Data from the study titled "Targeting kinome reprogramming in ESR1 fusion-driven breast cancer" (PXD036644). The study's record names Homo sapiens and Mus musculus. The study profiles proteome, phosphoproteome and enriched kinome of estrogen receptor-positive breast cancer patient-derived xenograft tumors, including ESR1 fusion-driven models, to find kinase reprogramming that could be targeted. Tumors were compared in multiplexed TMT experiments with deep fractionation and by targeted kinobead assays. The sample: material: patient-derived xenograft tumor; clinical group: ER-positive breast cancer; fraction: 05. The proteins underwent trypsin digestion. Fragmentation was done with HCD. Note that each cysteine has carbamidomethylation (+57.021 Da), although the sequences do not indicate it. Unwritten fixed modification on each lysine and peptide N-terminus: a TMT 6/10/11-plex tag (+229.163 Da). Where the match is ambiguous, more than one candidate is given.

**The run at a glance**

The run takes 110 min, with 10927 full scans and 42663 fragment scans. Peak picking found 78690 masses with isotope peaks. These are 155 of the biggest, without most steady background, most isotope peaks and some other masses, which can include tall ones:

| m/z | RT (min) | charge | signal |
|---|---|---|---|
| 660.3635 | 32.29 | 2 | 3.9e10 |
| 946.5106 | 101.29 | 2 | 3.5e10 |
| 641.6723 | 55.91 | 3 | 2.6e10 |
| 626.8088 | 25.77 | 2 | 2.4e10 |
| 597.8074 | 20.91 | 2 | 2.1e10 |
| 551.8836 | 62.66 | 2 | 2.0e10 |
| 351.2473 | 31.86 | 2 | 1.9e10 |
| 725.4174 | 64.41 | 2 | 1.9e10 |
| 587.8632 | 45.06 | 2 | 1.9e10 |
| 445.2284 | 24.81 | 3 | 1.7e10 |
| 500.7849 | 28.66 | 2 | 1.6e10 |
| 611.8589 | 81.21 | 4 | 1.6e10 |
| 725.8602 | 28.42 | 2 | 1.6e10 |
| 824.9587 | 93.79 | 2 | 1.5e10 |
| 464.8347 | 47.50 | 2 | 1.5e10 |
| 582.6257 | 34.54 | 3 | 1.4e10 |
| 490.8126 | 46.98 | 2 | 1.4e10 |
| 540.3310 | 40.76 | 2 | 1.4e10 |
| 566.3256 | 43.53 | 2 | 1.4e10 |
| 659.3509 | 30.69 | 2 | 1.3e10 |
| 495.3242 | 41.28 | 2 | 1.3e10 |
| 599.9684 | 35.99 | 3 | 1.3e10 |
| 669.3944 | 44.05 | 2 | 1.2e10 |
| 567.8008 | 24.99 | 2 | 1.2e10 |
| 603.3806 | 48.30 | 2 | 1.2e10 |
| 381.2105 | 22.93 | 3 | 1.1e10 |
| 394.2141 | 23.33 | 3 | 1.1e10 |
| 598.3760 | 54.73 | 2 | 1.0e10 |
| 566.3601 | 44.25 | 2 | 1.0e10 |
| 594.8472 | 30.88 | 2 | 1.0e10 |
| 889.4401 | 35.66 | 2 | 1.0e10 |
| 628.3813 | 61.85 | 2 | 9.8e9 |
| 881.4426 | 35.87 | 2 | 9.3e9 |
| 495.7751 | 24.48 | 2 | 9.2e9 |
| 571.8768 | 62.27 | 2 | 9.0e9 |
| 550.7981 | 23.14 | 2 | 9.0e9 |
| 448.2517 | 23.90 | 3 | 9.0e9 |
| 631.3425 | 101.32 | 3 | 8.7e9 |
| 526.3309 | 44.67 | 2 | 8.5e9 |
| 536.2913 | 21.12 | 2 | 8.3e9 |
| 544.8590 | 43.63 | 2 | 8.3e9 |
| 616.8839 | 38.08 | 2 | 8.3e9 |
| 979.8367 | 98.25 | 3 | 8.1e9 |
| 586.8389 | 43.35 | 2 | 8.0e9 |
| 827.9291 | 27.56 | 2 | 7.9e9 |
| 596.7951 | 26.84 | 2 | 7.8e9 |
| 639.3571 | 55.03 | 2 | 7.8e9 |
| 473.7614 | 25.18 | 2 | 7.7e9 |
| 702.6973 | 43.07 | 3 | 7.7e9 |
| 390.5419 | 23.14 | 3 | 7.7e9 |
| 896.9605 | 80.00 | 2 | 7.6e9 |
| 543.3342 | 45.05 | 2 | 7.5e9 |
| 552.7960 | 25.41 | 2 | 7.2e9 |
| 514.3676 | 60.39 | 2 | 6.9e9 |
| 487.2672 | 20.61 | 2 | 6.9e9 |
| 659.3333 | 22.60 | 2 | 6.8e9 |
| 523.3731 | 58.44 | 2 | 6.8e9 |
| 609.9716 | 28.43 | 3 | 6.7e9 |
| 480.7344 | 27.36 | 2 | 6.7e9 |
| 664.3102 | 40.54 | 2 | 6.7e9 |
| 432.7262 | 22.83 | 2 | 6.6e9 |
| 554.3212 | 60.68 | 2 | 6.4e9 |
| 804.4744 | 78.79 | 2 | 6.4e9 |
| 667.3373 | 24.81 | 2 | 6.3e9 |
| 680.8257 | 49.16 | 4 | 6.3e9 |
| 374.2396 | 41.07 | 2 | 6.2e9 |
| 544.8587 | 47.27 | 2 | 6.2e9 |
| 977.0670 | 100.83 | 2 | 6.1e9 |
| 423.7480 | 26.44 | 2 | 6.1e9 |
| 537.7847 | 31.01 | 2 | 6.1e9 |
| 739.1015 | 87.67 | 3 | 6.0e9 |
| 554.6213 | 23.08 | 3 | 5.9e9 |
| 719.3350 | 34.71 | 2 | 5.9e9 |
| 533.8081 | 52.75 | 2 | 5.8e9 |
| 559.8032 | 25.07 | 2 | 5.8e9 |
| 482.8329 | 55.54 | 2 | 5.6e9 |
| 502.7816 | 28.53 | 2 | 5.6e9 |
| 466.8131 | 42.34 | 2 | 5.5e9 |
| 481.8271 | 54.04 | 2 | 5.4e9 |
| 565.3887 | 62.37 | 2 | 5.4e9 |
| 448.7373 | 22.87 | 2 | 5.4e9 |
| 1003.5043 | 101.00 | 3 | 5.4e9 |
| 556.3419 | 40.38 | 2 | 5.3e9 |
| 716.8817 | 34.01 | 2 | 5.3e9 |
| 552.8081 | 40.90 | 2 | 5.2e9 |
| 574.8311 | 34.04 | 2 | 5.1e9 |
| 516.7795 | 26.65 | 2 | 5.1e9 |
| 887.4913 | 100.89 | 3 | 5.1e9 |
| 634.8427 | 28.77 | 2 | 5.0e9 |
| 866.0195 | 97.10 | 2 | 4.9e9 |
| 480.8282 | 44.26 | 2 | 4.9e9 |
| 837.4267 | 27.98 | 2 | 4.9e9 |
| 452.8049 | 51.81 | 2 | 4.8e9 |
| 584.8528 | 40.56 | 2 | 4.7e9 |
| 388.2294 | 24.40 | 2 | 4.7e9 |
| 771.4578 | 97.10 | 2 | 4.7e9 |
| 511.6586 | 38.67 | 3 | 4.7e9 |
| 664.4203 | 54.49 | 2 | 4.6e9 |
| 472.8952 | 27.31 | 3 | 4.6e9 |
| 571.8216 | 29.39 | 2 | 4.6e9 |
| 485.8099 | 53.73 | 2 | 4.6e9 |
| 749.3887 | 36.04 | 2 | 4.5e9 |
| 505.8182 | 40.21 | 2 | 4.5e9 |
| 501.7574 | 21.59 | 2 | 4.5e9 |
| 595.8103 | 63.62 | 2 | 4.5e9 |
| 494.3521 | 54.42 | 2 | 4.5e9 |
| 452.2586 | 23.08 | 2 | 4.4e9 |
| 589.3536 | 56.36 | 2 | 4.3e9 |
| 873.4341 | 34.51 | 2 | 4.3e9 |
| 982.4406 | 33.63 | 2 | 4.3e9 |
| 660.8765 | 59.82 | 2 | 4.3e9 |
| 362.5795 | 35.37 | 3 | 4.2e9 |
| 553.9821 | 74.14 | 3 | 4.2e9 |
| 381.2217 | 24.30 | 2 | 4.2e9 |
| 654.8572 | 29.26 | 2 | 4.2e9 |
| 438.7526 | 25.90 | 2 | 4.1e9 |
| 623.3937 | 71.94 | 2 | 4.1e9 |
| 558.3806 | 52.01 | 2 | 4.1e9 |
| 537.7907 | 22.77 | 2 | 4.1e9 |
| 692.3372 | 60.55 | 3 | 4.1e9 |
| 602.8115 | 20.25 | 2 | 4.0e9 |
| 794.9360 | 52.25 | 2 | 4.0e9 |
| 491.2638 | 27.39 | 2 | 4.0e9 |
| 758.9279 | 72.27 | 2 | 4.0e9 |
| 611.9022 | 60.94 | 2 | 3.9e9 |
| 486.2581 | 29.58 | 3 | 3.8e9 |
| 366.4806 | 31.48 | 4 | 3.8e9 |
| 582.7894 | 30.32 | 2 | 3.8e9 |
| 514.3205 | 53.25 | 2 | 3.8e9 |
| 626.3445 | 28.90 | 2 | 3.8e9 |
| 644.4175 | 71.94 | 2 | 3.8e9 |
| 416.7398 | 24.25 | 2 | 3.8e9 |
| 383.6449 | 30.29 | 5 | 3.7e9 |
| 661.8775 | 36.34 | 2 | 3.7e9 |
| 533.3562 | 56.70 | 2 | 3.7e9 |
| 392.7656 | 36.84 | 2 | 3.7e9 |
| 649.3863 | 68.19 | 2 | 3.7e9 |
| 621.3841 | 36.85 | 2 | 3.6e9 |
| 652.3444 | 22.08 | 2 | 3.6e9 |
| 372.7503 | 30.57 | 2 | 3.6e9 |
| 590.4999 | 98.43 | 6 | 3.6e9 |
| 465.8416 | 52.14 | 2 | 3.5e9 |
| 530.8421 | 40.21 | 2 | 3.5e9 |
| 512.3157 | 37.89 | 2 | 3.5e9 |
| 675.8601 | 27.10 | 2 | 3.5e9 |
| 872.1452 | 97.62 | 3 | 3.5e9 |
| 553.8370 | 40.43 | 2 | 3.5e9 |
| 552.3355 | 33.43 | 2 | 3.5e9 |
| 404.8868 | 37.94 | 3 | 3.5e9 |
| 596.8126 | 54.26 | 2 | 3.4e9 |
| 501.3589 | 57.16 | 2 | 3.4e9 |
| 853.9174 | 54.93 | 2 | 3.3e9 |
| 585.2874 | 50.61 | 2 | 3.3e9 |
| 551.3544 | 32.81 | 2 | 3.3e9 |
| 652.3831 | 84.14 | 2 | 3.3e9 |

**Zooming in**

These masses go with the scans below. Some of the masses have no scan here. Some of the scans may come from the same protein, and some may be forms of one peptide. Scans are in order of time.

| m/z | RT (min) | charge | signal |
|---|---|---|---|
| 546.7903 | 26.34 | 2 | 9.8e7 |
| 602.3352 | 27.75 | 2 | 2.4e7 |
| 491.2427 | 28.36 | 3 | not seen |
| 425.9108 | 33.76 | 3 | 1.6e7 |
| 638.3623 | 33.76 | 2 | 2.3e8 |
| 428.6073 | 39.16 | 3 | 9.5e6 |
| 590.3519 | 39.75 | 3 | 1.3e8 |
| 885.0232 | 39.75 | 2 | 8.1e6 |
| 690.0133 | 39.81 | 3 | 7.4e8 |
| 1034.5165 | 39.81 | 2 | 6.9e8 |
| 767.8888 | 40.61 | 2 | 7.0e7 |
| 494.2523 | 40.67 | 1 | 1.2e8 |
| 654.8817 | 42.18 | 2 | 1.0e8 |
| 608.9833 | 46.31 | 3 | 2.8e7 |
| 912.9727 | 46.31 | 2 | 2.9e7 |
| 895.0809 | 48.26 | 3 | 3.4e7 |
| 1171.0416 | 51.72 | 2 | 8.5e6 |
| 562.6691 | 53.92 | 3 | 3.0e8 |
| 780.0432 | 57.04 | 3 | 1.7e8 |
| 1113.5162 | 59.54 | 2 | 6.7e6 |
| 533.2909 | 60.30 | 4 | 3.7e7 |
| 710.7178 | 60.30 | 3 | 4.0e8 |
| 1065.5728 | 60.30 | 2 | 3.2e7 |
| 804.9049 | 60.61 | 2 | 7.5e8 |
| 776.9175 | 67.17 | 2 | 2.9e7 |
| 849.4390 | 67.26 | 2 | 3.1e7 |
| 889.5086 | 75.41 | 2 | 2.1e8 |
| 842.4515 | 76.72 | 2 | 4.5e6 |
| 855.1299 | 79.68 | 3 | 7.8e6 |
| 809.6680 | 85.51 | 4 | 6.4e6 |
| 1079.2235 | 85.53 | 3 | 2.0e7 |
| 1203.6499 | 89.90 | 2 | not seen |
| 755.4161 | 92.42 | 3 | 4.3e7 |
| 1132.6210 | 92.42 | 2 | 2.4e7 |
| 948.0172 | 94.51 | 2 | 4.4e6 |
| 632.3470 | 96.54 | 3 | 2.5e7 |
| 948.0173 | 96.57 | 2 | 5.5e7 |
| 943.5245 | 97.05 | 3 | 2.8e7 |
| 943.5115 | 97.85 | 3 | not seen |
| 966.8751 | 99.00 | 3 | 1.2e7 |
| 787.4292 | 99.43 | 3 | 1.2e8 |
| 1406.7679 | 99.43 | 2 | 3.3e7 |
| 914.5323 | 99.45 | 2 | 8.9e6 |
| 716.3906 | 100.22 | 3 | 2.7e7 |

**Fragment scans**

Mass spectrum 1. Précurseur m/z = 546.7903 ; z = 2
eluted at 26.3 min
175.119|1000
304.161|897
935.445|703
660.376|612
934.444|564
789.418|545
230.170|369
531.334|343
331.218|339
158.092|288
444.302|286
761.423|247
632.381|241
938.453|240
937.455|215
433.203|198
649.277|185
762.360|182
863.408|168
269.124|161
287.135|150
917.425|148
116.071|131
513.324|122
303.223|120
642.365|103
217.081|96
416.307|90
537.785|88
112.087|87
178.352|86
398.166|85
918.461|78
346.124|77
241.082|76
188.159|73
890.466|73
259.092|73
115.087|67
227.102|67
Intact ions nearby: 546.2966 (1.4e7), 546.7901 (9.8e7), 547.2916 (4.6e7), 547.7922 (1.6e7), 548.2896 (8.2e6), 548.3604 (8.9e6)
Candidate: TISEEER
Reliability: 65%
Alternative assignments: TLSEEER 35%
I/L variants: identical fragment masses.
Protein: Myosin light chain kinase, smooth muscle (Mylk, Q6PDN3, Mus musculus) (or a close relative)
Ion assignments (best match):
112.09 imm(R-NH3)
158.09 y1-NH3
175.12 y1
217.08 internal SE
230.17 intact tag
241.08 internal EE-H2O
259.09 internal EE
287.14 y2-NH3
303.22 a1
304.16 y2
331.22 b1
346.12 internal SEE
416.31 a2
433.20 y3
444.30 b2
513.32 b3-H2O
531.33 b3
537.79 prec-H2O(2+)
632.38 a4
642.37 b4-H2O
649.28 y5
660.38 b4
761.42 a5
762.36 y6
789.42 b5
890.47 a6
918.46 b6

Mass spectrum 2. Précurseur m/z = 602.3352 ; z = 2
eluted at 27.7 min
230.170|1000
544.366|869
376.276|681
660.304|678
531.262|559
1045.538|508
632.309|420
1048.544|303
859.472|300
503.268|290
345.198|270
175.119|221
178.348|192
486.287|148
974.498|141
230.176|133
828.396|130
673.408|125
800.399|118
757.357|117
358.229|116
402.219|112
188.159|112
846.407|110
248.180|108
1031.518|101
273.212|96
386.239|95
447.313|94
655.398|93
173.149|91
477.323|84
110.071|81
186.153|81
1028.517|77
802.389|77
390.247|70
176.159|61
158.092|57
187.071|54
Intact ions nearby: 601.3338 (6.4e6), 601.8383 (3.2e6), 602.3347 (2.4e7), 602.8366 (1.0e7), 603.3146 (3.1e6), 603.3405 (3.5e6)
Candidate: DGEEPAK
Reliability: 99%
Alternative assignments: n/a
Protein: Arylsulfatase B (Arsb, P50429, Mus musculus)
Ion assignments:
187.07 internal GE
230.17 intact tag
345.20 b1
376.28 y1
402.22 b2
447.31 y2
503.27 a3
531.26 b3
544.37 y3
632.31 a4
655.40 y4-H2O
660.30 b4
673.41 y4
757.36 b5
800.40 a6
828.40 b6
859.47 y6

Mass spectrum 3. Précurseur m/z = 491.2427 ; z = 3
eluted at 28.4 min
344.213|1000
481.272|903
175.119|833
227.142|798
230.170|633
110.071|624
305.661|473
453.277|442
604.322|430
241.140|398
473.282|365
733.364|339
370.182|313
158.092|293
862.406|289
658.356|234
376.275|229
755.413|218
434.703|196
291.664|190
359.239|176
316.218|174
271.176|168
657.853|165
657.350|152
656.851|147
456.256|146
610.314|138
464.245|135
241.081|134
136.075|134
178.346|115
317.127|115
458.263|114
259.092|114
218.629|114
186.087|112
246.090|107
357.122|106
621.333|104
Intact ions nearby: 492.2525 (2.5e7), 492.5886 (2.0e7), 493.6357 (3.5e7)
Candidate: NHEEEMNALR
Reliability: 99%
Alternative assignments: n/a
Protein: Keratin, type I cytoskeletal 17 (KRT17, Q04695) (or a close relative), a common contaminant
Ion assignments:
110.07 imm(H)
158.09 y1-NH3
175.12 y1
186.09 internal NA
230.17 intact tag
241.08 internal EE-H2O
241.14 b2(2+)
246.09 internal MN
259.09 internal EE
271.18 y2-NH3
305.66 b3(2+)
316.22 a1
317.13 internal MNA
344.21 b1
359.24 y3
370.18 b4(2+)
434.70 b5(2+)
453.28 a2
456.26 y4-NH3
464.25 b2-NH3
473.28 y4
481.27 b2
604.32 y5
610.31 b3
733.36 y6
862.41 y7

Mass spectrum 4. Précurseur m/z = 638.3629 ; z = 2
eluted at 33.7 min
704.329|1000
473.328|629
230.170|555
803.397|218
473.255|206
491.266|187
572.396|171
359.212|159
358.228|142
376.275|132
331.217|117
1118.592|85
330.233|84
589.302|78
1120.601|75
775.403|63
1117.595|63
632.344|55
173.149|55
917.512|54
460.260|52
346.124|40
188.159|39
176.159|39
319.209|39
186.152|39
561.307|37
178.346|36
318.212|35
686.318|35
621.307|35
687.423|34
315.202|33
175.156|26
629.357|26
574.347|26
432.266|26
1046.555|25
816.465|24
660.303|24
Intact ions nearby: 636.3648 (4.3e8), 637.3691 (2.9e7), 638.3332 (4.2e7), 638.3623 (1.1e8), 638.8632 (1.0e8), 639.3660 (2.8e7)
Candidate: ETEDVPK
Reliability: 99%
Alternative assignments: n/a
Protein: mRNA cap guanine-N(7) methyltransferase (RNMT, O43148)
Ion assignments:
230.17 intact tag
331.22 a1
346.12 internal TED
359.21 b1
376.28 y1
432.27 a2
460.26 b2
473.33 y2
561.31 a3
572.40 y3
589.30 b3
629.36 prec-H2O(2+)
686.32 b4-H2O
687.42 y4
704.33 b4
775.40 a5
803.40 b5
816.47 y5
917.51 y6

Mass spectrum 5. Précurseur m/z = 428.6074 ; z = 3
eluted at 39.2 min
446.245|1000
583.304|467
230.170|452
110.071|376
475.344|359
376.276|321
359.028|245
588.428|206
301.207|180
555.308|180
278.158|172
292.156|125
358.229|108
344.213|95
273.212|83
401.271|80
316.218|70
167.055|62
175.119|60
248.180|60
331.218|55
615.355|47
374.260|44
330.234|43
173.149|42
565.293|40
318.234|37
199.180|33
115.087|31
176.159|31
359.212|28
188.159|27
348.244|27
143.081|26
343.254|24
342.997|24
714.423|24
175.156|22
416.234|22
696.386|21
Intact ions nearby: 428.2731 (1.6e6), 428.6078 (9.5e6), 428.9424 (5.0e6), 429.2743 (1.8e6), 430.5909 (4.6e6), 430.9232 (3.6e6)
Candidate: TDHIIVK
Reliability: 98%
Alternative assignments: n/a
Protein: Microfibrillar-associated protein 3-like (MFAP3L, O75121)
Ion assignments:
110.07 imm(H)
230.17 intact tag
292.16 b3(2+)
331.22 b1
376.28 y1
446.25 b2
475.34 y2
555.31 a3
565.29 b3-H2O
583.30 b3
588.43 y3
696.39 b4

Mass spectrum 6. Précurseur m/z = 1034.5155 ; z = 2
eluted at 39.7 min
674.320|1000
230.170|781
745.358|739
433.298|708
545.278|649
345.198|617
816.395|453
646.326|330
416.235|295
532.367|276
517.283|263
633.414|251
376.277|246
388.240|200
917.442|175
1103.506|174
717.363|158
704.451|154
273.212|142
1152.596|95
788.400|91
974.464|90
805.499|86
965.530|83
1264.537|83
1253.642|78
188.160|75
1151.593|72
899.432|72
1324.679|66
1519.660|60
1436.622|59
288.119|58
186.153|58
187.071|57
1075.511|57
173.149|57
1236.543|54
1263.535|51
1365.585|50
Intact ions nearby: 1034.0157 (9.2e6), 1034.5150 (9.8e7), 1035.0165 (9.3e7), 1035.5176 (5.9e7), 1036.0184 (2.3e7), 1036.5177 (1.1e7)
Candidate: DAEEAATGECTATVGK
Reliability: 99%
Alternative assignments: n/a
Protein: Kininogen-1 (Kng1, O08677, Mus musculus)
Ion assignments:
187.07 internal GE
230.17 intact tag
288.12 internal TGE
345.20 b1
376.28 y1
388.24 a2
416.24 b2
433.30 y2
517.28 a3
532.37 y3
545.28 b3
633.41 y4
646.33 a4
674.32 b4
704.45 y5
717.36 a5
745.36 b5
788.40 a6
805.50 y6
816.40 b6
899.43 b7-H2O
917.44 b7
965.53 y7
974.46 b8
1075.51 a9
1103.51 b9
1151.59 y9
1152.60 y9 iso1
1263.54 b10

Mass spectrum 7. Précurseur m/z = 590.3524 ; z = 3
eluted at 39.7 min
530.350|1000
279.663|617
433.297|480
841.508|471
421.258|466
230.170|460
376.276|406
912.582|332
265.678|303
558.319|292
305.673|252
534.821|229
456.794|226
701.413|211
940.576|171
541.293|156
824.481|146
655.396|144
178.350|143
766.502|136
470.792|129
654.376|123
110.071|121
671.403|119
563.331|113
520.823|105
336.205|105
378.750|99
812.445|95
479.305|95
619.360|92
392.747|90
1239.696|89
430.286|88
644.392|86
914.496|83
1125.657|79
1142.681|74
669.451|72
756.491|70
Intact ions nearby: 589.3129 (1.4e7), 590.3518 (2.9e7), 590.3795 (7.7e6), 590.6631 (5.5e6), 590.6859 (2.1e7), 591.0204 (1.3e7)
Candidate: RGDIIGVQGNPGK
Reliability: 99%
Alternative assignments: n/a
Protein: Lysine--tRNA ligase (KARS1, Q15046)
Ion assignments:
230.17 intact tag
265.68 y3(2+)
279.66 b3(2+)
336.21 b4(2+)
376.28 y1
392.75 b5(2+)
421.26 b6(2+)
433.30 y2
470.79 b7(2+)
530.35 y3
534.82 b8(2+)
541.29 b3-NH3
558.32 b3
563.33 b9(2+)
644.39 y4
654.38 b4-NH3
671.40 b4
701.41 y5
812.45 y6-NH3
824.48 b6-NH3
841.51 b6
912.58 a7
940.58 b7
1125.66 b9
1239.70 b10

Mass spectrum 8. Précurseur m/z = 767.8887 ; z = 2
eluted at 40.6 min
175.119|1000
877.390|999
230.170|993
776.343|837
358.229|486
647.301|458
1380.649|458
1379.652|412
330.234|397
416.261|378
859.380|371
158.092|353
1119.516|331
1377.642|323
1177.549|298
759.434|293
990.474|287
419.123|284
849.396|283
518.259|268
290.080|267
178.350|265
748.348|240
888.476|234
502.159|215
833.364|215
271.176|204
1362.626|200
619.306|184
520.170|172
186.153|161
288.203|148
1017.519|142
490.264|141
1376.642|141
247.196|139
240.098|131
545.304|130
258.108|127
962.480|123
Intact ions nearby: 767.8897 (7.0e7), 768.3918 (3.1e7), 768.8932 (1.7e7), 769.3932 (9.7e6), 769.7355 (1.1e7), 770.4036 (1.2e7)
Candidate: QCEETIEQLR
Reliability: 99%
Alternative assignments: n/a
Protein: Zinc finger CCHC domain-containing protein 8 (ZCCHC8, Q6NZY4)
Ion assignments:
158.09 y1-NH3
175.12 y1
230.17 intact tag
240.10 internal EQ-H2O
258.11 internal EQ
271.18 y2-NH3
288.20 y2
290.08 internal CE
330.23 a1
358.23 b1
416.26 y3
419.12 internal CEE
490.26 a2
518.26 b2
520.17 internal CEET
545.30 y4
619.31 a3
647.30 b3
748.35 a4
759.43 y6
776.34 b4
849.40 a5
859.38 b5-H2O
877.39 b5
888.48 y7
962.48 a6
990.47 b6
1017.52 y8
1119.52 b7
1177.55 y9

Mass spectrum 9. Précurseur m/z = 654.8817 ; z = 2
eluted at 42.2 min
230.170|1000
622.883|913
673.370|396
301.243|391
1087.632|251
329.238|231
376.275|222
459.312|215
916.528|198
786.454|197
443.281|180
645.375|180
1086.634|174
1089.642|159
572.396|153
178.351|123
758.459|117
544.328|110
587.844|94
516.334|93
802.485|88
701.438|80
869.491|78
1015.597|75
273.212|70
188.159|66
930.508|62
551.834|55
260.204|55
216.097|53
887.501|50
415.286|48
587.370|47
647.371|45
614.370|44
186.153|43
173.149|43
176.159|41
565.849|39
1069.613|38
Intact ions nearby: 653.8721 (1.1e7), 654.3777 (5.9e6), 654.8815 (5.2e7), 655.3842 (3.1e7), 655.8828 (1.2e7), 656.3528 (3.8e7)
Candidate: VNTELM[Oxidation]K
Reliability: 99%
Alternative assignments: n/a
Protein: Tripeptidyl-peptidase 1 (TPP1, O14773)
Ion assignments:
230.17 intact tag
301.24 a1
329.24 b1
376.28 y1
415.29 a2
443.28 b2
459.31 y2-CH4SO
516.33 a3
544.33 b3
572.40 y3-CH4SO
622.88 prec-CH4SO(2+)
645.38 a4
673.37 b4
701.44 y4-CH4SO
758.46 a5
786.45 b5
802.49 y5-CH4SO
869.49 b6-CH4SO
916.53 y6-CH4SO

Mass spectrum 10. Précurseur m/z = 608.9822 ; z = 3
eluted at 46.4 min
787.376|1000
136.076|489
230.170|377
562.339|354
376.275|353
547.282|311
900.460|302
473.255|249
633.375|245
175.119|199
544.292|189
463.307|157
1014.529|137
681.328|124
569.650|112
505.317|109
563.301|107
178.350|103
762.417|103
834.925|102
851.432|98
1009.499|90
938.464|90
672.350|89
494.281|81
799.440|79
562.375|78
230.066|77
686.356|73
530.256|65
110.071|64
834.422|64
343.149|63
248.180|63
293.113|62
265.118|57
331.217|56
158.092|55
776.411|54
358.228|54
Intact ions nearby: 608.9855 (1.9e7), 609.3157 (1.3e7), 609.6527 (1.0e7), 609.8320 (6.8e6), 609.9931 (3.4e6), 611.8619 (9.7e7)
Candidate: QDAQDLYEAGEK
Reliability: 99%
Alternative assignments: n/a
Protein: Annexin A4 (ANXA4, P09525)
Ion assignments:
136.08 imm(Y)
230.17 intact tag
265.12 internal YE-CO
293.11 internal YE
358.23 b1
376.28 y1
473.26 b2
505.32 y2
544.29 b3
562.34 y3
633.38 y4
672.35 b4
762.42 y5
787.38 b5
900.46 b6

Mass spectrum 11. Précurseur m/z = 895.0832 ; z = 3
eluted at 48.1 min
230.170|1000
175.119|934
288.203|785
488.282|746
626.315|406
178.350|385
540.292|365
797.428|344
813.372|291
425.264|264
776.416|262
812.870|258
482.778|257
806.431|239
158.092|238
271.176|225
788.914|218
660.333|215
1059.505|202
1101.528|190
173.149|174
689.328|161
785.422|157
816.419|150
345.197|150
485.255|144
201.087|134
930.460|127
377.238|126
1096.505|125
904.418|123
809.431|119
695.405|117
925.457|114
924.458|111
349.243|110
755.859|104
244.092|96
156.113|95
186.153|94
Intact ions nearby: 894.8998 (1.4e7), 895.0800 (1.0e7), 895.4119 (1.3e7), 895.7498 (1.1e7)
Candidate: FKDDDGDEEDENGVGDAELR
Reliability: 99%
Alternative assignments: n/a
Protein: Zinc finger CCHC domain-containing protein 8 (ZCCHC8, Q6NZY4)
Ion assignments:
158.09 y1-NH3
175.12 y1
201.09 internal AE
230.17 intact tag
244.09 internal EN
271.18 y2-NH3
288.20 y2
349.24 a1
377.24 b1
425.26 b3(2+)
482.78 b4(2+)
488.28 y4
540.29 b5(2+)
626.32 b7(2+)
660.33 y6
812.87 b10(2+)
813.37 b10(2+) iso1
816.42 y8
930.46 y9
1059.51 y10

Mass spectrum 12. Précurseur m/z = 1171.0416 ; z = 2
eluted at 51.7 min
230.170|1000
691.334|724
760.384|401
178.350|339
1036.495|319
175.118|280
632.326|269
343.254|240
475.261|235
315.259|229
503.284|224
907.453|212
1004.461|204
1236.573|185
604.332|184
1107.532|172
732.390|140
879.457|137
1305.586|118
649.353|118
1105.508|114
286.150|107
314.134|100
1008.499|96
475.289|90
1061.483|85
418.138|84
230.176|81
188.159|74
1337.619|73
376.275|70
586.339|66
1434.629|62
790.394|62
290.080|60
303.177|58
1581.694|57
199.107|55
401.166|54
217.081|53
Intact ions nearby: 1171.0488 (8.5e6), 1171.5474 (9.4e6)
Candidate: ICEQFEAETPTDSEATQR
Reliability: 99%
Alternative assignments: n/a
Protein: Peroxisomal biogenesis factor 19 (Pex19, Q8VCI5, Mus musculus)
Ion assignments:
175.12 y1
199.11 internal TP
217.08 internal TD
230.17 intact tag
286.15 y2-NH3
290.08 internal CE
303.18 y2
314.13 internal PTD
315.26 a1
343.25 b1
401.17 internal PTDS
418.14 internal CEQ
475.26 y4
475.29 a2
503.28 b2
604.33 a3
632.33 b3
691.33 y6
732.39 a4
760.38 b4
879.46 a5
907.45 b5
1004.46 y9
1008.50 a6
1036.50 b6
1105.51 y10
1107.53 b7
1236.57 b8
1305.59 y12
1337.62 b9
1434.63 y13
1581.69 y14

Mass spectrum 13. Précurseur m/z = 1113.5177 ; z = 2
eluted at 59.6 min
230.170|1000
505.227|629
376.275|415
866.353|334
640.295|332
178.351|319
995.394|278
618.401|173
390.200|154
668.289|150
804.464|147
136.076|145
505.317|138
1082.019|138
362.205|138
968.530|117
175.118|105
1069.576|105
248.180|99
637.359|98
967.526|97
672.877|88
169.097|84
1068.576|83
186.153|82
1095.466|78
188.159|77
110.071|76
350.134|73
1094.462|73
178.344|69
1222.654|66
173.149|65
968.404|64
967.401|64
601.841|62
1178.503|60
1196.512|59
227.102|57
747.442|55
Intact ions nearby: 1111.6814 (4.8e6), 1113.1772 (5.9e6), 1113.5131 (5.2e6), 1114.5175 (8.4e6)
Candidate: CDYM[Oxidation]DEVTYGELEK
Reliability: 99%
Alternative assignments: n/a
Protein: Heterogeneous nuclear ribonucleoprotein U-like protein 2 (HNRNPUL2, Q1KMD3)
Ion assignments:
136.08 imm(Y)
230.17 intact tag
350.13 internal YGE
362.21 a1
376.28 y1
390.20 b1
505.23 b2
505.32 y2
618.40 y3
640.30 a3
668.29 b3
747.44 y4
804.46 y5
866.35 b5-CH4SO
967.53 y6
968.53 y6 iso1
995.39 b6-CH4SO
1068.58 y7
1069.58 y7 iso1
1094.46 b7-CH4SO
1095.47 b7-CH4SO iso1

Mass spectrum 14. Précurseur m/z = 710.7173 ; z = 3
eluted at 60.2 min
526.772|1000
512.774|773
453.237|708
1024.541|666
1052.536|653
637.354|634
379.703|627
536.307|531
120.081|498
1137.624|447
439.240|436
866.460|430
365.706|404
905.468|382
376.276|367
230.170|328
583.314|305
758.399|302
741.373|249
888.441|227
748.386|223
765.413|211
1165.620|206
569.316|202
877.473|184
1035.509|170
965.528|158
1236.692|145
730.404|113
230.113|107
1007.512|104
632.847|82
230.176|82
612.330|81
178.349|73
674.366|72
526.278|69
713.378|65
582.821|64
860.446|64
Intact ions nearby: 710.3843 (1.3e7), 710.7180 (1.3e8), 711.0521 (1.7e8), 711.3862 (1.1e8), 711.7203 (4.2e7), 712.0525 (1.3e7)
Candidate: RENEFFIVTQTCK
Reliability: 99%
Alternative assignments: n/a
Protein: Kininogen-1 (Kng1, O08677, Mus musculus)
Ion assignments:
120.08 imm(F)
230.11 internal TQ
230.17 intact tag
376.28 y1
379.70 b4(2+)
453.24 b5(2+)
526.77 b6(2+)
536.31 y2
583.31 b7(2+)
612.33 b3-NH3
632.85 b8(2+)
637.35 y3
674.37 b9-H2O(2+)
730.40 a4
741.37 b4-NH3
748.39 y4-NH3
758.40 b4
765.41 y4
866.46 y5
877.47 a5
888.44 b5-NH3
905.47 b5
965.53 y6
1024.54 a6
1035.51 b6-NH3
1052.54 b6
1137.62 a7
1165.62 b7

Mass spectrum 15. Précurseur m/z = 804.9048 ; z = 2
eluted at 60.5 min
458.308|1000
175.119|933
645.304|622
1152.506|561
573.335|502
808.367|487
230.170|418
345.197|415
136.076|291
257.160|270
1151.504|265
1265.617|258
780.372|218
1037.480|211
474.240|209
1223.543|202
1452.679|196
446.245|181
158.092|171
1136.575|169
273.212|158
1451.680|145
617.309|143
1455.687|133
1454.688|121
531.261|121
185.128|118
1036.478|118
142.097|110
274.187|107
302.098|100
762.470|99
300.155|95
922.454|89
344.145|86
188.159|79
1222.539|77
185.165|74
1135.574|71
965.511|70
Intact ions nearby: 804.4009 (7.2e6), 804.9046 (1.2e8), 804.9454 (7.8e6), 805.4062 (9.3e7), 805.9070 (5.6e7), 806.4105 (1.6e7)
Candidate: DEGNYLDDALVR
Reliability: 99%
Alternative assignments: n/a
Protein: Annexin A4 (ANXA4, P09525)
Ion assignments:
136.08 imm(Y)
158.09 y1-NH3
175.12 y1
185.13 internal AL
230.17 intact tag
257.16 y2-NH3
274.19 y2
300.16 internal DAL
302.10 internal DDA
344.15 internal LDD
345.20 b1
446.25 a2
458.31 y4
474.24 b2
531.26 b3
573.34 y5
617.31 a4
645.30 b4
780.37 a5
808.37 b5
1036.48 b7
1135.57 y10
1151.50 b8
1222.54 b9

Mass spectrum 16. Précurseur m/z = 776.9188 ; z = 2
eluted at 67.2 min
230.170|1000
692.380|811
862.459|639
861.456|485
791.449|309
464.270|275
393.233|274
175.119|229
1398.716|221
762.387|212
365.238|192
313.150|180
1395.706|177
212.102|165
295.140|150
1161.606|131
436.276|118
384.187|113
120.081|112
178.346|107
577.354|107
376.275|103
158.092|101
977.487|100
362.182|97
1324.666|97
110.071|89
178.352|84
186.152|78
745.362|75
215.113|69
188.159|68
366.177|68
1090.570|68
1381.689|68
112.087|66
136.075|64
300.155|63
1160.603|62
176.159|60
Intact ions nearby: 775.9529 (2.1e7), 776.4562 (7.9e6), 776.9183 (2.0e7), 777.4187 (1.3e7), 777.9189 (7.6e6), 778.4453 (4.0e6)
Candidate: YALDVPNTAFGR
Reliability: 99%
Alternative assignments: n/a
Protein: Melanoma inhibitory activity protein 2 (MIA2, Q96PC5)
Ion assignments:
112.09 imm(R-NH3)
120.08 imm(F)
136.08 imm(Y)
158.09 y1-NH3
175.12 y1
212.10 internal PN
215.11 y2-NH3
230.17 intact tag
295.14 internal PNT-H2O
300.16 internal ALD
313.15 internal PNT
362.18 y3-NH3
365.24 a1
384.19 internal PNTA
393.23 b1
436.28 a2
464.27 b2
577.35 b3
692.38 b4
745.36 y7-NH3
762.39 y7
791.45 b5
861.46 y8
1160.60 y11

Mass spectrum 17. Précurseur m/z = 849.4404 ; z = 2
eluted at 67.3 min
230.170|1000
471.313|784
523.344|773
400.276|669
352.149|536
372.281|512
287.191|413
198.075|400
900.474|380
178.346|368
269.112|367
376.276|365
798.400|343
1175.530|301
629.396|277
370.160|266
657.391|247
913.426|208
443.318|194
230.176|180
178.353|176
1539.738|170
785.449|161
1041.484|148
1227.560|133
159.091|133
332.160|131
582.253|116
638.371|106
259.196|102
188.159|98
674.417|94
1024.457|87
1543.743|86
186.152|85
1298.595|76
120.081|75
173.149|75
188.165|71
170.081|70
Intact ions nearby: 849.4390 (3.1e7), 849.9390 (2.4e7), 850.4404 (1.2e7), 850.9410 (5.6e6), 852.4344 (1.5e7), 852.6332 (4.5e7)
Candidate: GLAWQDCDFK
Reliability: 99%
Alternative assignments: n/a
Protein: Kininogen-1 (Kng1, O08677, Mus musculus)
Ion assignments:
120.08 imm(F)
159.09 imm(W)
230.17 intact tag
259.20 a1
287.19 b1
372.28 a2
376.28 y1
400.28 b2
443.32 a3
471.31 b3
523.34 y2
629.40 a4
638.37 y3
657.39 b4
785.45 b5
798.40 y4
900.47 b6
913.43 y5
1024.46 y6-NH3
1041.48 y6
1175.53 b8
1227.56 y7
1298.60 y8

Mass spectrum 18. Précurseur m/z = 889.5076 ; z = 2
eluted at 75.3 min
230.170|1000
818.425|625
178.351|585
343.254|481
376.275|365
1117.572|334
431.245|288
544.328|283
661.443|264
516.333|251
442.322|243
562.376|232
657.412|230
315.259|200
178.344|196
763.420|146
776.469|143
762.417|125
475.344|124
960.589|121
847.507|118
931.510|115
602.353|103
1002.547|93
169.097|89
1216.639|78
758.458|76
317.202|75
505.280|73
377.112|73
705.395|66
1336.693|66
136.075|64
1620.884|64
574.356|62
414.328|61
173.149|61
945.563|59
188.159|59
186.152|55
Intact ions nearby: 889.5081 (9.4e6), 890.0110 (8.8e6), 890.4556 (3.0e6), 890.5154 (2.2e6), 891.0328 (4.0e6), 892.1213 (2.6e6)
Candidate: LVCTDIADVSVK
Reliability: 99%
Alternative assignments: n/a
Protein: mRNA cap guanine-N(7) methyltransferase (RNMT, O43148)
Ion assignments:
230.17 intact tag
315.26 a1
343.25 b1
376.28 y1
377.11 internal CTD
414.33 a2
442.32 b2
475.34 y2
562.38 y3
574.36 a3
602.35 b3
661.44 y4
758.46 y5-H2O
776.47 y5
818.43 b5
847.51 y6
931.51 b6
960.59 y7
1002.55 b7
1117.57 b8
1216.64 b9
1336.69 y10

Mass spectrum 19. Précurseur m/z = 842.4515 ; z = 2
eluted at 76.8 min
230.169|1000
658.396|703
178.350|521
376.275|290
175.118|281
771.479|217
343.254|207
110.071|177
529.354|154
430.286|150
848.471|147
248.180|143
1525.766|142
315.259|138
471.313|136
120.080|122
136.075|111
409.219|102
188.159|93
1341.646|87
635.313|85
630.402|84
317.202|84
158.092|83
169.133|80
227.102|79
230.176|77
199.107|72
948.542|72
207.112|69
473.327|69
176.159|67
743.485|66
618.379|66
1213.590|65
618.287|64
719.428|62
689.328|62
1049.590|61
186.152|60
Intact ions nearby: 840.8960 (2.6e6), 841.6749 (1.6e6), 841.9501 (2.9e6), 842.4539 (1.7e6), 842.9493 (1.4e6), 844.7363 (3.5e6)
Candidate: none found

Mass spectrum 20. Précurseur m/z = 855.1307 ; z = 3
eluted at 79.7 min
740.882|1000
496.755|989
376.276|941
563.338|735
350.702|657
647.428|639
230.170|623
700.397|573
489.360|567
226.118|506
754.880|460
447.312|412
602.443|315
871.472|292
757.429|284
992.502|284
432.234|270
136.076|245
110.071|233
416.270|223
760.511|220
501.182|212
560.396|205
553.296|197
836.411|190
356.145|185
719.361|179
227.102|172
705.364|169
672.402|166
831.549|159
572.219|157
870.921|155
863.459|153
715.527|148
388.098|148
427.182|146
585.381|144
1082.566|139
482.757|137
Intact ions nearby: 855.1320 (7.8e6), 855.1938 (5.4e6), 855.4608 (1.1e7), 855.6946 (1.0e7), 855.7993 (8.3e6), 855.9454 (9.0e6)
Candidate: SVFHYEIANSPEEAISLAK
Reliability: 99%
Alternative assignments: n/a
Protein: 14-3-3 protein sigma (SFN, P31947)
Ion assignments:
110.07 imm(H)
136.08 imm(Y)
227.10 internal PE
230.17 intact tag
350.70 b4(2+)
356.15 internal PEE
376.28 y1
416.27 b2
427.18 internal PEEA
432.23 b5(2+)
447.31 y2
496.76 b6(2+)
553.30 b7(2+)
560.40 y3
563.34 b3
647.43 y4
672.40 a4
700.40 b4
760.51 y5
831.55 y6
863.46 b5
992.50 b6

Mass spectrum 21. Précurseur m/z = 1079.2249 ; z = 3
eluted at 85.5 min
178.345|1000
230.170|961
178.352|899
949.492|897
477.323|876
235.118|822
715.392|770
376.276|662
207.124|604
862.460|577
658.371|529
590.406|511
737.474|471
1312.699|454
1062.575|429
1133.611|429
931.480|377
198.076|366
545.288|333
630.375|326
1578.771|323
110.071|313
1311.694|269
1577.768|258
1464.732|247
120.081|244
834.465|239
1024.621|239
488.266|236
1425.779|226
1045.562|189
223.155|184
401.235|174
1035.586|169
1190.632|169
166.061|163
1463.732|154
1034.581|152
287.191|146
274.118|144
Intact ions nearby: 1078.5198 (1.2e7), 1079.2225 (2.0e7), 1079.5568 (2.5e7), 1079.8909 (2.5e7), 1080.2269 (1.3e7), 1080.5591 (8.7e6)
Candidate: GNSGLGFSIAGGTDNPHIGDDSSIFITK
Reliability: 99%
Alternative assignments: n/a
Protein: Disks large homolog 1 (DLG1, Q12959)
Ion assignments:
110.07 imm(H)
120.08 imm(F)
207.12 internal PH-CO
230.17 intact tag
235.12 internal PH
287.19 b1
376.28 y1
401.24 b2
477.32 y2
488.27 b3
545.29 b4
590.41 y3
630.38 a5
658.37 b5
715.39 b6
737.47 y4
834.47 a7
862.46 b7
931.48 b8-H2O
949.49 b8
1024.62 y7
1034.58 a9
1035.59 a9 iso1
1062.58 b9
1133.61 b10
1190.63 b11
1311.69 y10
1463.73 b14
1464.73 b14 iso1
1577.77 b15
1578.77 b15 iso1

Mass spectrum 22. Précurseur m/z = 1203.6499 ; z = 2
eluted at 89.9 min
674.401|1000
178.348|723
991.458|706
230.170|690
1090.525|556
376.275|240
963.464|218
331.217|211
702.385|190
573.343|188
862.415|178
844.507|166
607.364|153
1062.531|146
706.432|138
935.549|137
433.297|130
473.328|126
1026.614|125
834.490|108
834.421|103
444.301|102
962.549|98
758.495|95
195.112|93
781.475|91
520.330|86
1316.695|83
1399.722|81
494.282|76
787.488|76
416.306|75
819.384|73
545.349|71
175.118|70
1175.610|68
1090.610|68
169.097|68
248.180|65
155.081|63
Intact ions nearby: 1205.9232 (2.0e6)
Candidate: TIEECEVILM[Oxidation]VGLPGSGK
Reliability: 99%
Alternative assignments: n/a
Protein: Heterogeneous nuclear ribonucleoprotein U-like protein 2 (HNRNPUL2, Q1KMD3)
Ion assignments:
155.08 internal PG
230.17 intact tag
331.22 b1
376.28 y1
416.31 a2
433.30 y2
444.30 b2
520.33 y3
545.35 a3
573.34 b3
674.40 y5
702.39 b4
787.49 y6
834.42 a5
844.51 y7
862.42 b5
963.46 a6
991.46 b6
1026.61 y9-CH4SO
1062.53 a7
1090.53 b7
1090.61 y9
1316.70 b9
1399.72 b10-CH4SO

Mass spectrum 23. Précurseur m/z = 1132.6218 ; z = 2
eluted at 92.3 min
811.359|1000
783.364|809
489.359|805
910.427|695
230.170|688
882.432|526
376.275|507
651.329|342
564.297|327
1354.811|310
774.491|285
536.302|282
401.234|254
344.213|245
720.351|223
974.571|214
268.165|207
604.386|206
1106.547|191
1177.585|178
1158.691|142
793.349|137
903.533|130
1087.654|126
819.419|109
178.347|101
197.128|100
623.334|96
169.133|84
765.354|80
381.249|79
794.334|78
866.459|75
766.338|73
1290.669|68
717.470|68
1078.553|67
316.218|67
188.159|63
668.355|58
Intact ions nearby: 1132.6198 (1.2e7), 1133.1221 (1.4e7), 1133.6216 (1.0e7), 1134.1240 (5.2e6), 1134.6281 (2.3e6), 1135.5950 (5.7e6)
Candidate: NGYSCVPVALAEGLDIK
Reliability: 99%
Alternative assignments: n/a
Protein: Lysine-specific histone demethylase 1A (KDM1A, O60341)
Ion assignments:
169.13 internal VP-CO
197.13 internal VP
230.17 intact tag
268.17 internal PVA
316.22 a1
344.21 b1
376.28 y1
381.25 internal PVAL
401.23 b2
489.36 y2
536.30 a3
564.30 b3
604.39 y3
623.33 a4
651.33 b4
717.47 y4
774.49 y5
783.36 a5
793.35 b5-H2O
794.33 b5-NH3
811.36 b5
882.43 a6
903.53 y6
910.43 b6
974.57 y7
1078.55 a8
1087.65 y8
1106.55 b8
1158.69 y9
1177.59 b9
1290.67 b10
1354.81 y11

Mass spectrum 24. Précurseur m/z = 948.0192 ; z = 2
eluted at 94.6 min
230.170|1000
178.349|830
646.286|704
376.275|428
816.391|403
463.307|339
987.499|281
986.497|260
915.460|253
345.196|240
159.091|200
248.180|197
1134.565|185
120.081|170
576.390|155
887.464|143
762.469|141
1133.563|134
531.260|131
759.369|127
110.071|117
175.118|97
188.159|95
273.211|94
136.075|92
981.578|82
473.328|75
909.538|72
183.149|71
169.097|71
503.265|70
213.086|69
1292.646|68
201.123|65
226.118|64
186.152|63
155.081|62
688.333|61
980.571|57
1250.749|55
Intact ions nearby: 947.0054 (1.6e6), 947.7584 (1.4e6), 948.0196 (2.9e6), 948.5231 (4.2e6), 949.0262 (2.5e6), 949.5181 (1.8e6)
Candidate: N[Deamidated]GEDLGVAFWISK
Reliability: 99%
Alternative assignments: n/a
Protein: Heterogeneous nuclear ribonucleoprotein U-like protein 2 (HNRNPUL2, Q1KMD3)
Ion assignments:
120.08 imm(F)
159.09 imm(W)
201.12 internal IS
230.17 intact tag
345.20 b1
376.28 y1
463.31 y2
503.27 a3
531.26 b3
576.39 y3
646.29 b4
759.37 b5
762.47 y4
816.39 b6
887.46 a7
909.54 y5
915.46 b7
980.57 y6
986.50 b8
987.50 b8 iso1
1133.56 b9
1134.57 b9 iso1

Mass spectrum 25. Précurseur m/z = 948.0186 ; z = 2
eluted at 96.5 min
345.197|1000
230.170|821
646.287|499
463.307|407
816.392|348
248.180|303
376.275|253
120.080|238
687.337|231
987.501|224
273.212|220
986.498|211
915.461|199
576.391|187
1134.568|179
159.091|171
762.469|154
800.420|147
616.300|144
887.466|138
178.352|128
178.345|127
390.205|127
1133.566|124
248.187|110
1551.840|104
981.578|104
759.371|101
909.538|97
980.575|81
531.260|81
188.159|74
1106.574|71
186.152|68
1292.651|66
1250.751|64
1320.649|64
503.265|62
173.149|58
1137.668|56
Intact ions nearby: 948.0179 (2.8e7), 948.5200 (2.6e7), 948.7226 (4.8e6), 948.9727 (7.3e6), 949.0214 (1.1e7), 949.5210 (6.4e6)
Same precursor as scan 24, but 2 min later. Shared peaks include scan 24's b8, b9, y1, y2, y3, y4, y5 and y6.
Candidate: N[Deamidated]GEDLGVAFWISK
Reliability: 99%
Alternative assignments: n/a
Protein: Heterogeneous nuclear ribonucleoprotein U-like protein 2 (HNRNPUL2, Q1KMD3)
Ion assignments:
120.08 imm(F)
159.09 imm(W)
230.17 intact tag
345.20 b1
376.28 y1
463.31 y2
503.27 a3
531.26 b3
576.39 y3
646.29 b4
759.37 b5
762.47 y4
816.39 b6
887.47 a7
909.54 y5
915.46 b7
980.58 y6
986.50 b8
987.50 b8 iso1
1133.57 b9

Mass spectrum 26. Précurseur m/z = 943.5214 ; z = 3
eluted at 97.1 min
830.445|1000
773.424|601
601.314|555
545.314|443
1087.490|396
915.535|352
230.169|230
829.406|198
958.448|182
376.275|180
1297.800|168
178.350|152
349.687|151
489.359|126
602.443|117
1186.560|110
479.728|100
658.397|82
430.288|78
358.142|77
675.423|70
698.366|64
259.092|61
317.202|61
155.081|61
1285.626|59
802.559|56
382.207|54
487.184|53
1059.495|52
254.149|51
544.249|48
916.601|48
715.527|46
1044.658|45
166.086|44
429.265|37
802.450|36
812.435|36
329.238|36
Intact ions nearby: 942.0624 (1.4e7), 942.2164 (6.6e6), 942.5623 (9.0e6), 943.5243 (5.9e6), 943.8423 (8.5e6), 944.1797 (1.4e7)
Candidate: AQGDPMEEVVM[Oxidation]VPGVQNSLLLK
Reliability: 90%
Alternative assignments: n/a
Protein: Collagen alpha-1(XIV) chain (Col14a1, B7ZNH7, Mus musculus)
Ion assignments:
230.17 intact tag
254.15 internal VPG
358.14 internal PME
376.28 y1
382.21 internal PGVQ
429.27 b2
487.18 internal PMEE
489.36 y2
601.31 b4
602.44 y3
698.37 b5
715.53 y4
802.56 y5
829.41 b6
916.60 y6
958.45 b7
1044.66 y7
1059.50 a8
1087.49 b8
1186.56 b9
1285.63 b10
1297.80 y10

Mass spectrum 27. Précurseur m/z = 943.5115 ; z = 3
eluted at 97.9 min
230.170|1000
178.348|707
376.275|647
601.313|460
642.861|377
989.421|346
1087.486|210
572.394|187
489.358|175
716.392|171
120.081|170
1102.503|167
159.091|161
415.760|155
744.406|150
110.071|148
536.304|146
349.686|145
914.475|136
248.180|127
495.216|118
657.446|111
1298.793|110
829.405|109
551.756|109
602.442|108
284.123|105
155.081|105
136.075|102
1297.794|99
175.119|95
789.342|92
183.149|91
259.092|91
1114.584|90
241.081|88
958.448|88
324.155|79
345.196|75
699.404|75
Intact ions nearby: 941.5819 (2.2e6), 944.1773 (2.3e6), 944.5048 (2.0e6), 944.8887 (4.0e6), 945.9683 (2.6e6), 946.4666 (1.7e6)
Same precursor as scan 26. Recurring here: scan 26's b4, b6, b7, b8, y1, y2, y3 and y10.
Candidate: AQGDPMEEVVM[Oxidation]VPGVQNSLLLK
Reliability: 90%
Alternative assignments: n/a
Protein: Collagen alpha-1(XIV) chain (Col14a1, B7ZNH7, Mus musculus)
Ion assignments:
230.17 intact tag
376.28 y1
489.36 y2
601.31 b4
602.44 y3
829.41 b6
958.45 b7
1087.49 b8
1297.79 y10
1298.79 y10 iso1

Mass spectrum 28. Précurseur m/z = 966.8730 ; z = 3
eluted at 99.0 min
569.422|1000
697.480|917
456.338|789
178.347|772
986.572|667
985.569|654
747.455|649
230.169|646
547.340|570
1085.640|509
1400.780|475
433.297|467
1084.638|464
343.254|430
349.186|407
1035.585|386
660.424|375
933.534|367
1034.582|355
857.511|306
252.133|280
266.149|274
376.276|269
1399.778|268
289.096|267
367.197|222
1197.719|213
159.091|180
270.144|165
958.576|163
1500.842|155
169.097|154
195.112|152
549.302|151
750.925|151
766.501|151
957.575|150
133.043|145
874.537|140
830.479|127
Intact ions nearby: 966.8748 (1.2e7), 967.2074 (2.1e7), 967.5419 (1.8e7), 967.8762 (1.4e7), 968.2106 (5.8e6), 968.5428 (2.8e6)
Candidate: LLLQCQVISDPPATVTWSLNGK
Reliability: 99%
Alternative assignments: n/a
Protein: Myosin light chain kinase, smooth muscle (Mylk, Q6PDN3, Mus musculus)
Ion assignments:
133.04 imm(C(cam))
159.09 imm(W)
169.10 internal PA
195.11 internal PP
230.17 intact tag
252.13 internal PAT-H2O
266.15 internal PPA
270.14 internal PAT
289.10 internal QC
343.25 b1
367.20 internal PPAT
376.28 y1
433.30 y2
456.34 b2
547.34 y3
569.42 b3
660.42 y4
697.48 b4
747.46 y5
857.51 b5
933.53 y6
957.58 a6
958.58 a6 iso1
985.57 b6
986.57 b6 iso1
1034.58 y7
1035.59 y7 iso1
1084.64 b7
1085.64 b7 iso1
1197.72 b8
1399.78 b10

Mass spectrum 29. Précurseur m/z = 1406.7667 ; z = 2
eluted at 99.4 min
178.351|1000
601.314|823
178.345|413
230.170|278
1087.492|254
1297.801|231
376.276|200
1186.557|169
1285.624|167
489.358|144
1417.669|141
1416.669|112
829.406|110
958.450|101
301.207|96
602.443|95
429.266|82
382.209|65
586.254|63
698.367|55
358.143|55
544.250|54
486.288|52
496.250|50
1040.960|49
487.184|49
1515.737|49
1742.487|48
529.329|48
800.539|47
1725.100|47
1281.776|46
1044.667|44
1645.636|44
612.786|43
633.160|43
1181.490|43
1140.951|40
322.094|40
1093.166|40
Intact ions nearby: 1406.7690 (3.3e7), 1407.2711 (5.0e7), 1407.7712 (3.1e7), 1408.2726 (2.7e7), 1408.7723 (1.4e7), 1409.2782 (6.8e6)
Compared with scan 27, this peptide measures about 15.99 Da lighter. Recurring here: that scan's b4, b6, b7, b8, y1, y2, y3 and y10.
Candidate: AQGDPMEEVVMVPGVQNSLLLK
Reliability: 99%
Alternative assignments: n/a
Protein: Collagen alpha-1(XIV) chain (Col14a1, B7ZNH7, Mus musculus)
Ion assignments:
230.17 intact tag
301.21 b1
358.14 internal PME
376.28 y1
382.21 internal PGVQ
429.27 b2
486.29 b3
487.18 internal PMEE
489.36 y2
496.25 internal PGVQN
586.25 internal PMEEV
601.31 b4
602.44 y3
698.37 b5
829.41 b6
958.45 b7
1044.67 y7
1087.49 b8
1186.56 b9
1285.62 b10
1297.80 y10
1416.67 b11
1417.67 b11 iso1
1515.74 b12

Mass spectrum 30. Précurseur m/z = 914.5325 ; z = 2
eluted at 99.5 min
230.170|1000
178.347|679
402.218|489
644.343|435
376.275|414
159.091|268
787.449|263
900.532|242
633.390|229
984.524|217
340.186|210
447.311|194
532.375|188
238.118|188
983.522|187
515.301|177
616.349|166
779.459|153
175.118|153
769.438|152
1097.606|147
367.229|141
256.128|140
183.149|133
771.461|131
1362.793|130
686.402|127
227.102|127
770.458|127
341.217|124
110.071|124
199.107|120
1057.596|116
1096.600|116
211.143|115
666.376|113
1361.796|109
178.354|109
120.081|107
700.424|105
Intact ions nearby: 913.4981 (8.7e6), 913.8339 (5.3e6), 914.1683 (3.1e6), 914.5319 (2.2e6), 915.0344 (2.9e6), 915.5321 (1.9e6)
Candidate: GDLEPLELVWAK
Reliability: 99%
Alternative assignments: n/a
Protein: Bromodomain and PHD finger-containing protein 3 (BRPF3, Q9ULD4)
Ion assignments:
159.09 imm(W)
230.17 intact tag
340.19 internal LEP
376.28 y1
402.22 b2
447.31 y2
515.30 b3
616.35 a4
633.39 y3
644.34 b4
983.52 b7
984.52 b7 iso1
1096.60 b8
1097.61 b8 iso1

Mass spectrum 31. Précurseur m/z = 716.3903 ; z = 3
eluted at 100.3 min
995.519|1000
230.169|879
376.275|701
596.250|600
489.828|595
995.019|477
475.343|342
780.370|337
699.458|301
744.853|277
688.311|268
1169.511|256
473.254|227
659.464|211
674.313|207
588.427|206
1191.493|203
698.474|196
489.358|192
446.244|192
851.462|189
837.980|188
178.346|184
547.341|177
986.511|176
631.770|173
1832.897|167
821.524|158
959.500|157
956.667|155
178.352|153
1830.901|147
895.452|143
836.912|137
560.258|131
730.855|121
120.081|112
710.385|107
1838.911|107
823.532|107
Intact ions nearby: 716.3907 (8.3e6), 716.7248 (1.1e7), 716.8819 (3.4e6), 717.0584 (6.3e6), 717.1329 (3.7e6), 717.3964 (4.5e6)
Candidate: SETSGSFEDALLAIVK, carrying a sodium ion in place of a proton (+21.982 Da) at an undetermined site
Reliability: 40%
Alternative assignments: something else 60%
Protein: Annexin A4 (ANXA4, P09525), if the peptide is right
Ion assignments:
120.08 imm(F)
230.17 intact tag
376.28 y1
446.24 b2
475.34 y2
547.34 y8(2+)
588.43 y3
659.46 y4
710.39 prec-H2O(3+)
851.46 y14(2+)
956.67 y7
1191.49 b9

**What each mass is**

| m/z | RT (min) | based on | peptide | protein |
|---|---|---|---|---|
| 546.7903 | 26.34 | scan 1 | TISEEER (I or L uncertain) | Mylk (or a close relative) |
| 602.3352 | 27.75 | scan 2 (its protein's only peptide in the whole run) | DGEEPAK | Arsb (rests on one peptide) |
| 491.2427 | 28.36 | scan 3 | NHEEEMNALR | KRT17 (or a close relative), a contaminant |
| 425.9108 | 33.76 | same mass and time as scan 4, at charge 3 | ETEDVPK | RNMT |
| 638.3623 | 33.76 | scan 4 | ETEDVPK | RNMT |
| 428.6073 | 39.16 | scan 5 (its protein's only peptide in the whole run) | TDHIIVK | MFAP3L (rests on one peptide) |
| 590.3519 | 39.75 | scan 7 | RGDIIGVQGNPGK | KARS1 |
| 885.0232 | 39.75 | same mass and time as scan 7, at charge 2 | RGDIIGVQGNPGK | KARS1 |
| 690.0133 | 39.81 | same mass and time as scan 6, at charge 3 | DAEEAATGECTATVGK | Kng1 |
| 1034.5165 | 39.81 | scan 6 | DAEEAATGECTATVGK | Kng1 |
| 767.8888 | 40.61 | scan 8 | QCEETIEQLR | ZCCHC8 |
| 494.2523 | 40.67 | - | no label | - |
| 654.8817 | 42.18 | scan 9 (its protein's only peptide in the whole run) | VNTELM[Oxidation]K | TPP1 (rests on one peptide) |
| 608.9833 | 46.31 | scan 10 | QDAQDLYEAGEK | ANXA4 |
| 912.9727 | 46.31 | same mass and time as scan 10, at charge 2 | QDAQDLYEAGEK | ANXA4 |
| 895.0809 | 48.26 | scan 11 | FKDDDGDEEDENGVGDAELR | ZCCHC8 |
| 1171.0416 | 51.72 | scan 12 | ICEQFEAETPTDSEATQR | Pex19 |
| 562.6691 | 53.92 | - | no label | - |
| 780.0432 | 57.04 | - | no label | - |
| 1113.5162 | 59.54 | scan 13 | CDYM[Oxidation]DEVTYGELEK | HNRNPUL2 |
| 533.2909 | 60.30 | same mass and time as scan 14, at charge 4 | RENEFFIVTQTCK | Kng1 |
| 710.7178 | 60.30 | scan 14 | RENEFFIVTQTCK | Kng1 |
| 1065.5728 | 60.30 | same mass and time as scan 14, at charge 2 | RENEFFIVTQTCK | Kng1 |
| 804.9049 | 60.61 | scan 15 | DEGNYLDDALVR | ANXA4 |
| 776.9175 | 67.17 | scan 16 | YALDVPNTAFGR | MIA2 |
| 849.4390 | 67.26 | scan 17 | GLAWQDCDFK | Kng1 |
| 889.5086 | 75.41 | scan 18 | LVCTDIADVSVK | RNMT |
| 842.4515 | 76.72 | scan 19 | no label | - |
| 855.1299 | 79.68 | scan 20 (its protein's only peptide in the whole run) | SVFHYEIANSPEEAISLAK | SFN (rests on one peptide) |
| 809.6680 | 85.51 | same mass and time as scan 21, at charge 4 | GNSGLGFSIAGGTDNPHIGDDSSIFITK | DLG1 |
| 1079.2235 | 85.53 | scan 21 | GNSGLGFSIAGGTDNPHIGDDSSIFITK | DLG1 |
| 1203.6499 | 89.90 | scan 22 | TIEECEVILM[Oxidation]VGLPGSGK | HNRNPUL2 |
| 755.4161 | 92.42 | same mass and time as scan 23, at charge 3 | NGYSCVPVALAEGLDIK | KDM1A |
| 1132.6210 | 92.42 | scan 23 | NGYSCVPVALAEGLDIK | KDM1A |
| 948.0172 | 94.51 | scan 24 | N[Deamidated]GEDLGVAFWISK | HNRNPUL2 |
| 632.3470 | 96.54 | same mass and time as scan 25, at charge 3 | N[Deamidated]GEDLGVAFWISK | HNRNPUL2 |
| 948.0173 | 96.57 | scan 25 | N[Deamidated]GEDLGVAFWISK | HNRNPUL2 |
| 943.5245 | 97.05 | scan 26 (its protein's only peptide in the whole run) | AQGDPMEEVVM[Oxidation]VPGVQNSLLLK | Col14a1 (rests on one peptide) |
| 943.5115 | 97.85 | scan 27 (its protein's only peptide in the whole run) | AQGDPMEEVVM[Oxidation]VPGVQNSLLLK | Col14a1 (rests on one peptide) |
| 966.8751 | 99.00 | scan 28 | LLLQCQVISDPPATVTWSLNGK | Mylk |
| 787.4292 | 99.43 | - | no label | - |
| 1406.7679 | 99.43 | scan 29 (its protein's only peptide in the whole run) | AQGDPMEEVVMVPGVQNSLLLK | Col14a1 (rests on one peptide) |
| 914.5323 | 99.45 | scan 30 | GDLEPLELVWAK | BRPF3 |
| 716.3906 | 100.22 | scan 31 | SETSGSFEDALLAIVK plus a sodium ion in place of a proton (+21.982 Da), site not determined (only a guess) | ANXA4, if the peptide is right |

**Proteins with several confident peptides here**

- Scans 1 and 28: 2 peptides of Myosin light chain kinase, smooth muscle (Mylk, Q6PDN3, Mus musculus). These scans cover residues 925-931 and 1137-1158 of its 1941 residues. 1 of the peptides could also come from a close relative.
- Scans 4 and 18: 2 peptides of mRNA cap guanine-N(7) methyltransferase (RNMT, O43148). These scans cover residues 108-114 and 223-234 of its 476 residues.
- Scans 6, 14 and 17: 3 peptides of Kininogen-1 (Kng1, O08677, Mus musculus). These scans cover residues 88-126 of its 661 residues.
- Scans 8 and 11: 2 peptides of Zinc finger CCHC domain-containing protein 8 (ZCCHC8, Q6NZY4). These scans cover residues 31-50 and 55-64 of its 707 residues.
- Scans 10 and 15: 2 peptides of Annexin A4 (ANXA4, P09525). These scans cover residues 161-184 of its 319 residues. Scan 31 may belong here too.
- Scans 13, 22, 24 and 25: 3 peptides of Heterogeneous nuclear ribonucleoprotein U-like protein 2 (HNRNPUL2, Q1KMD3). These scans cover residues 379-391, 448-465 and 602-615 of its 747 residues.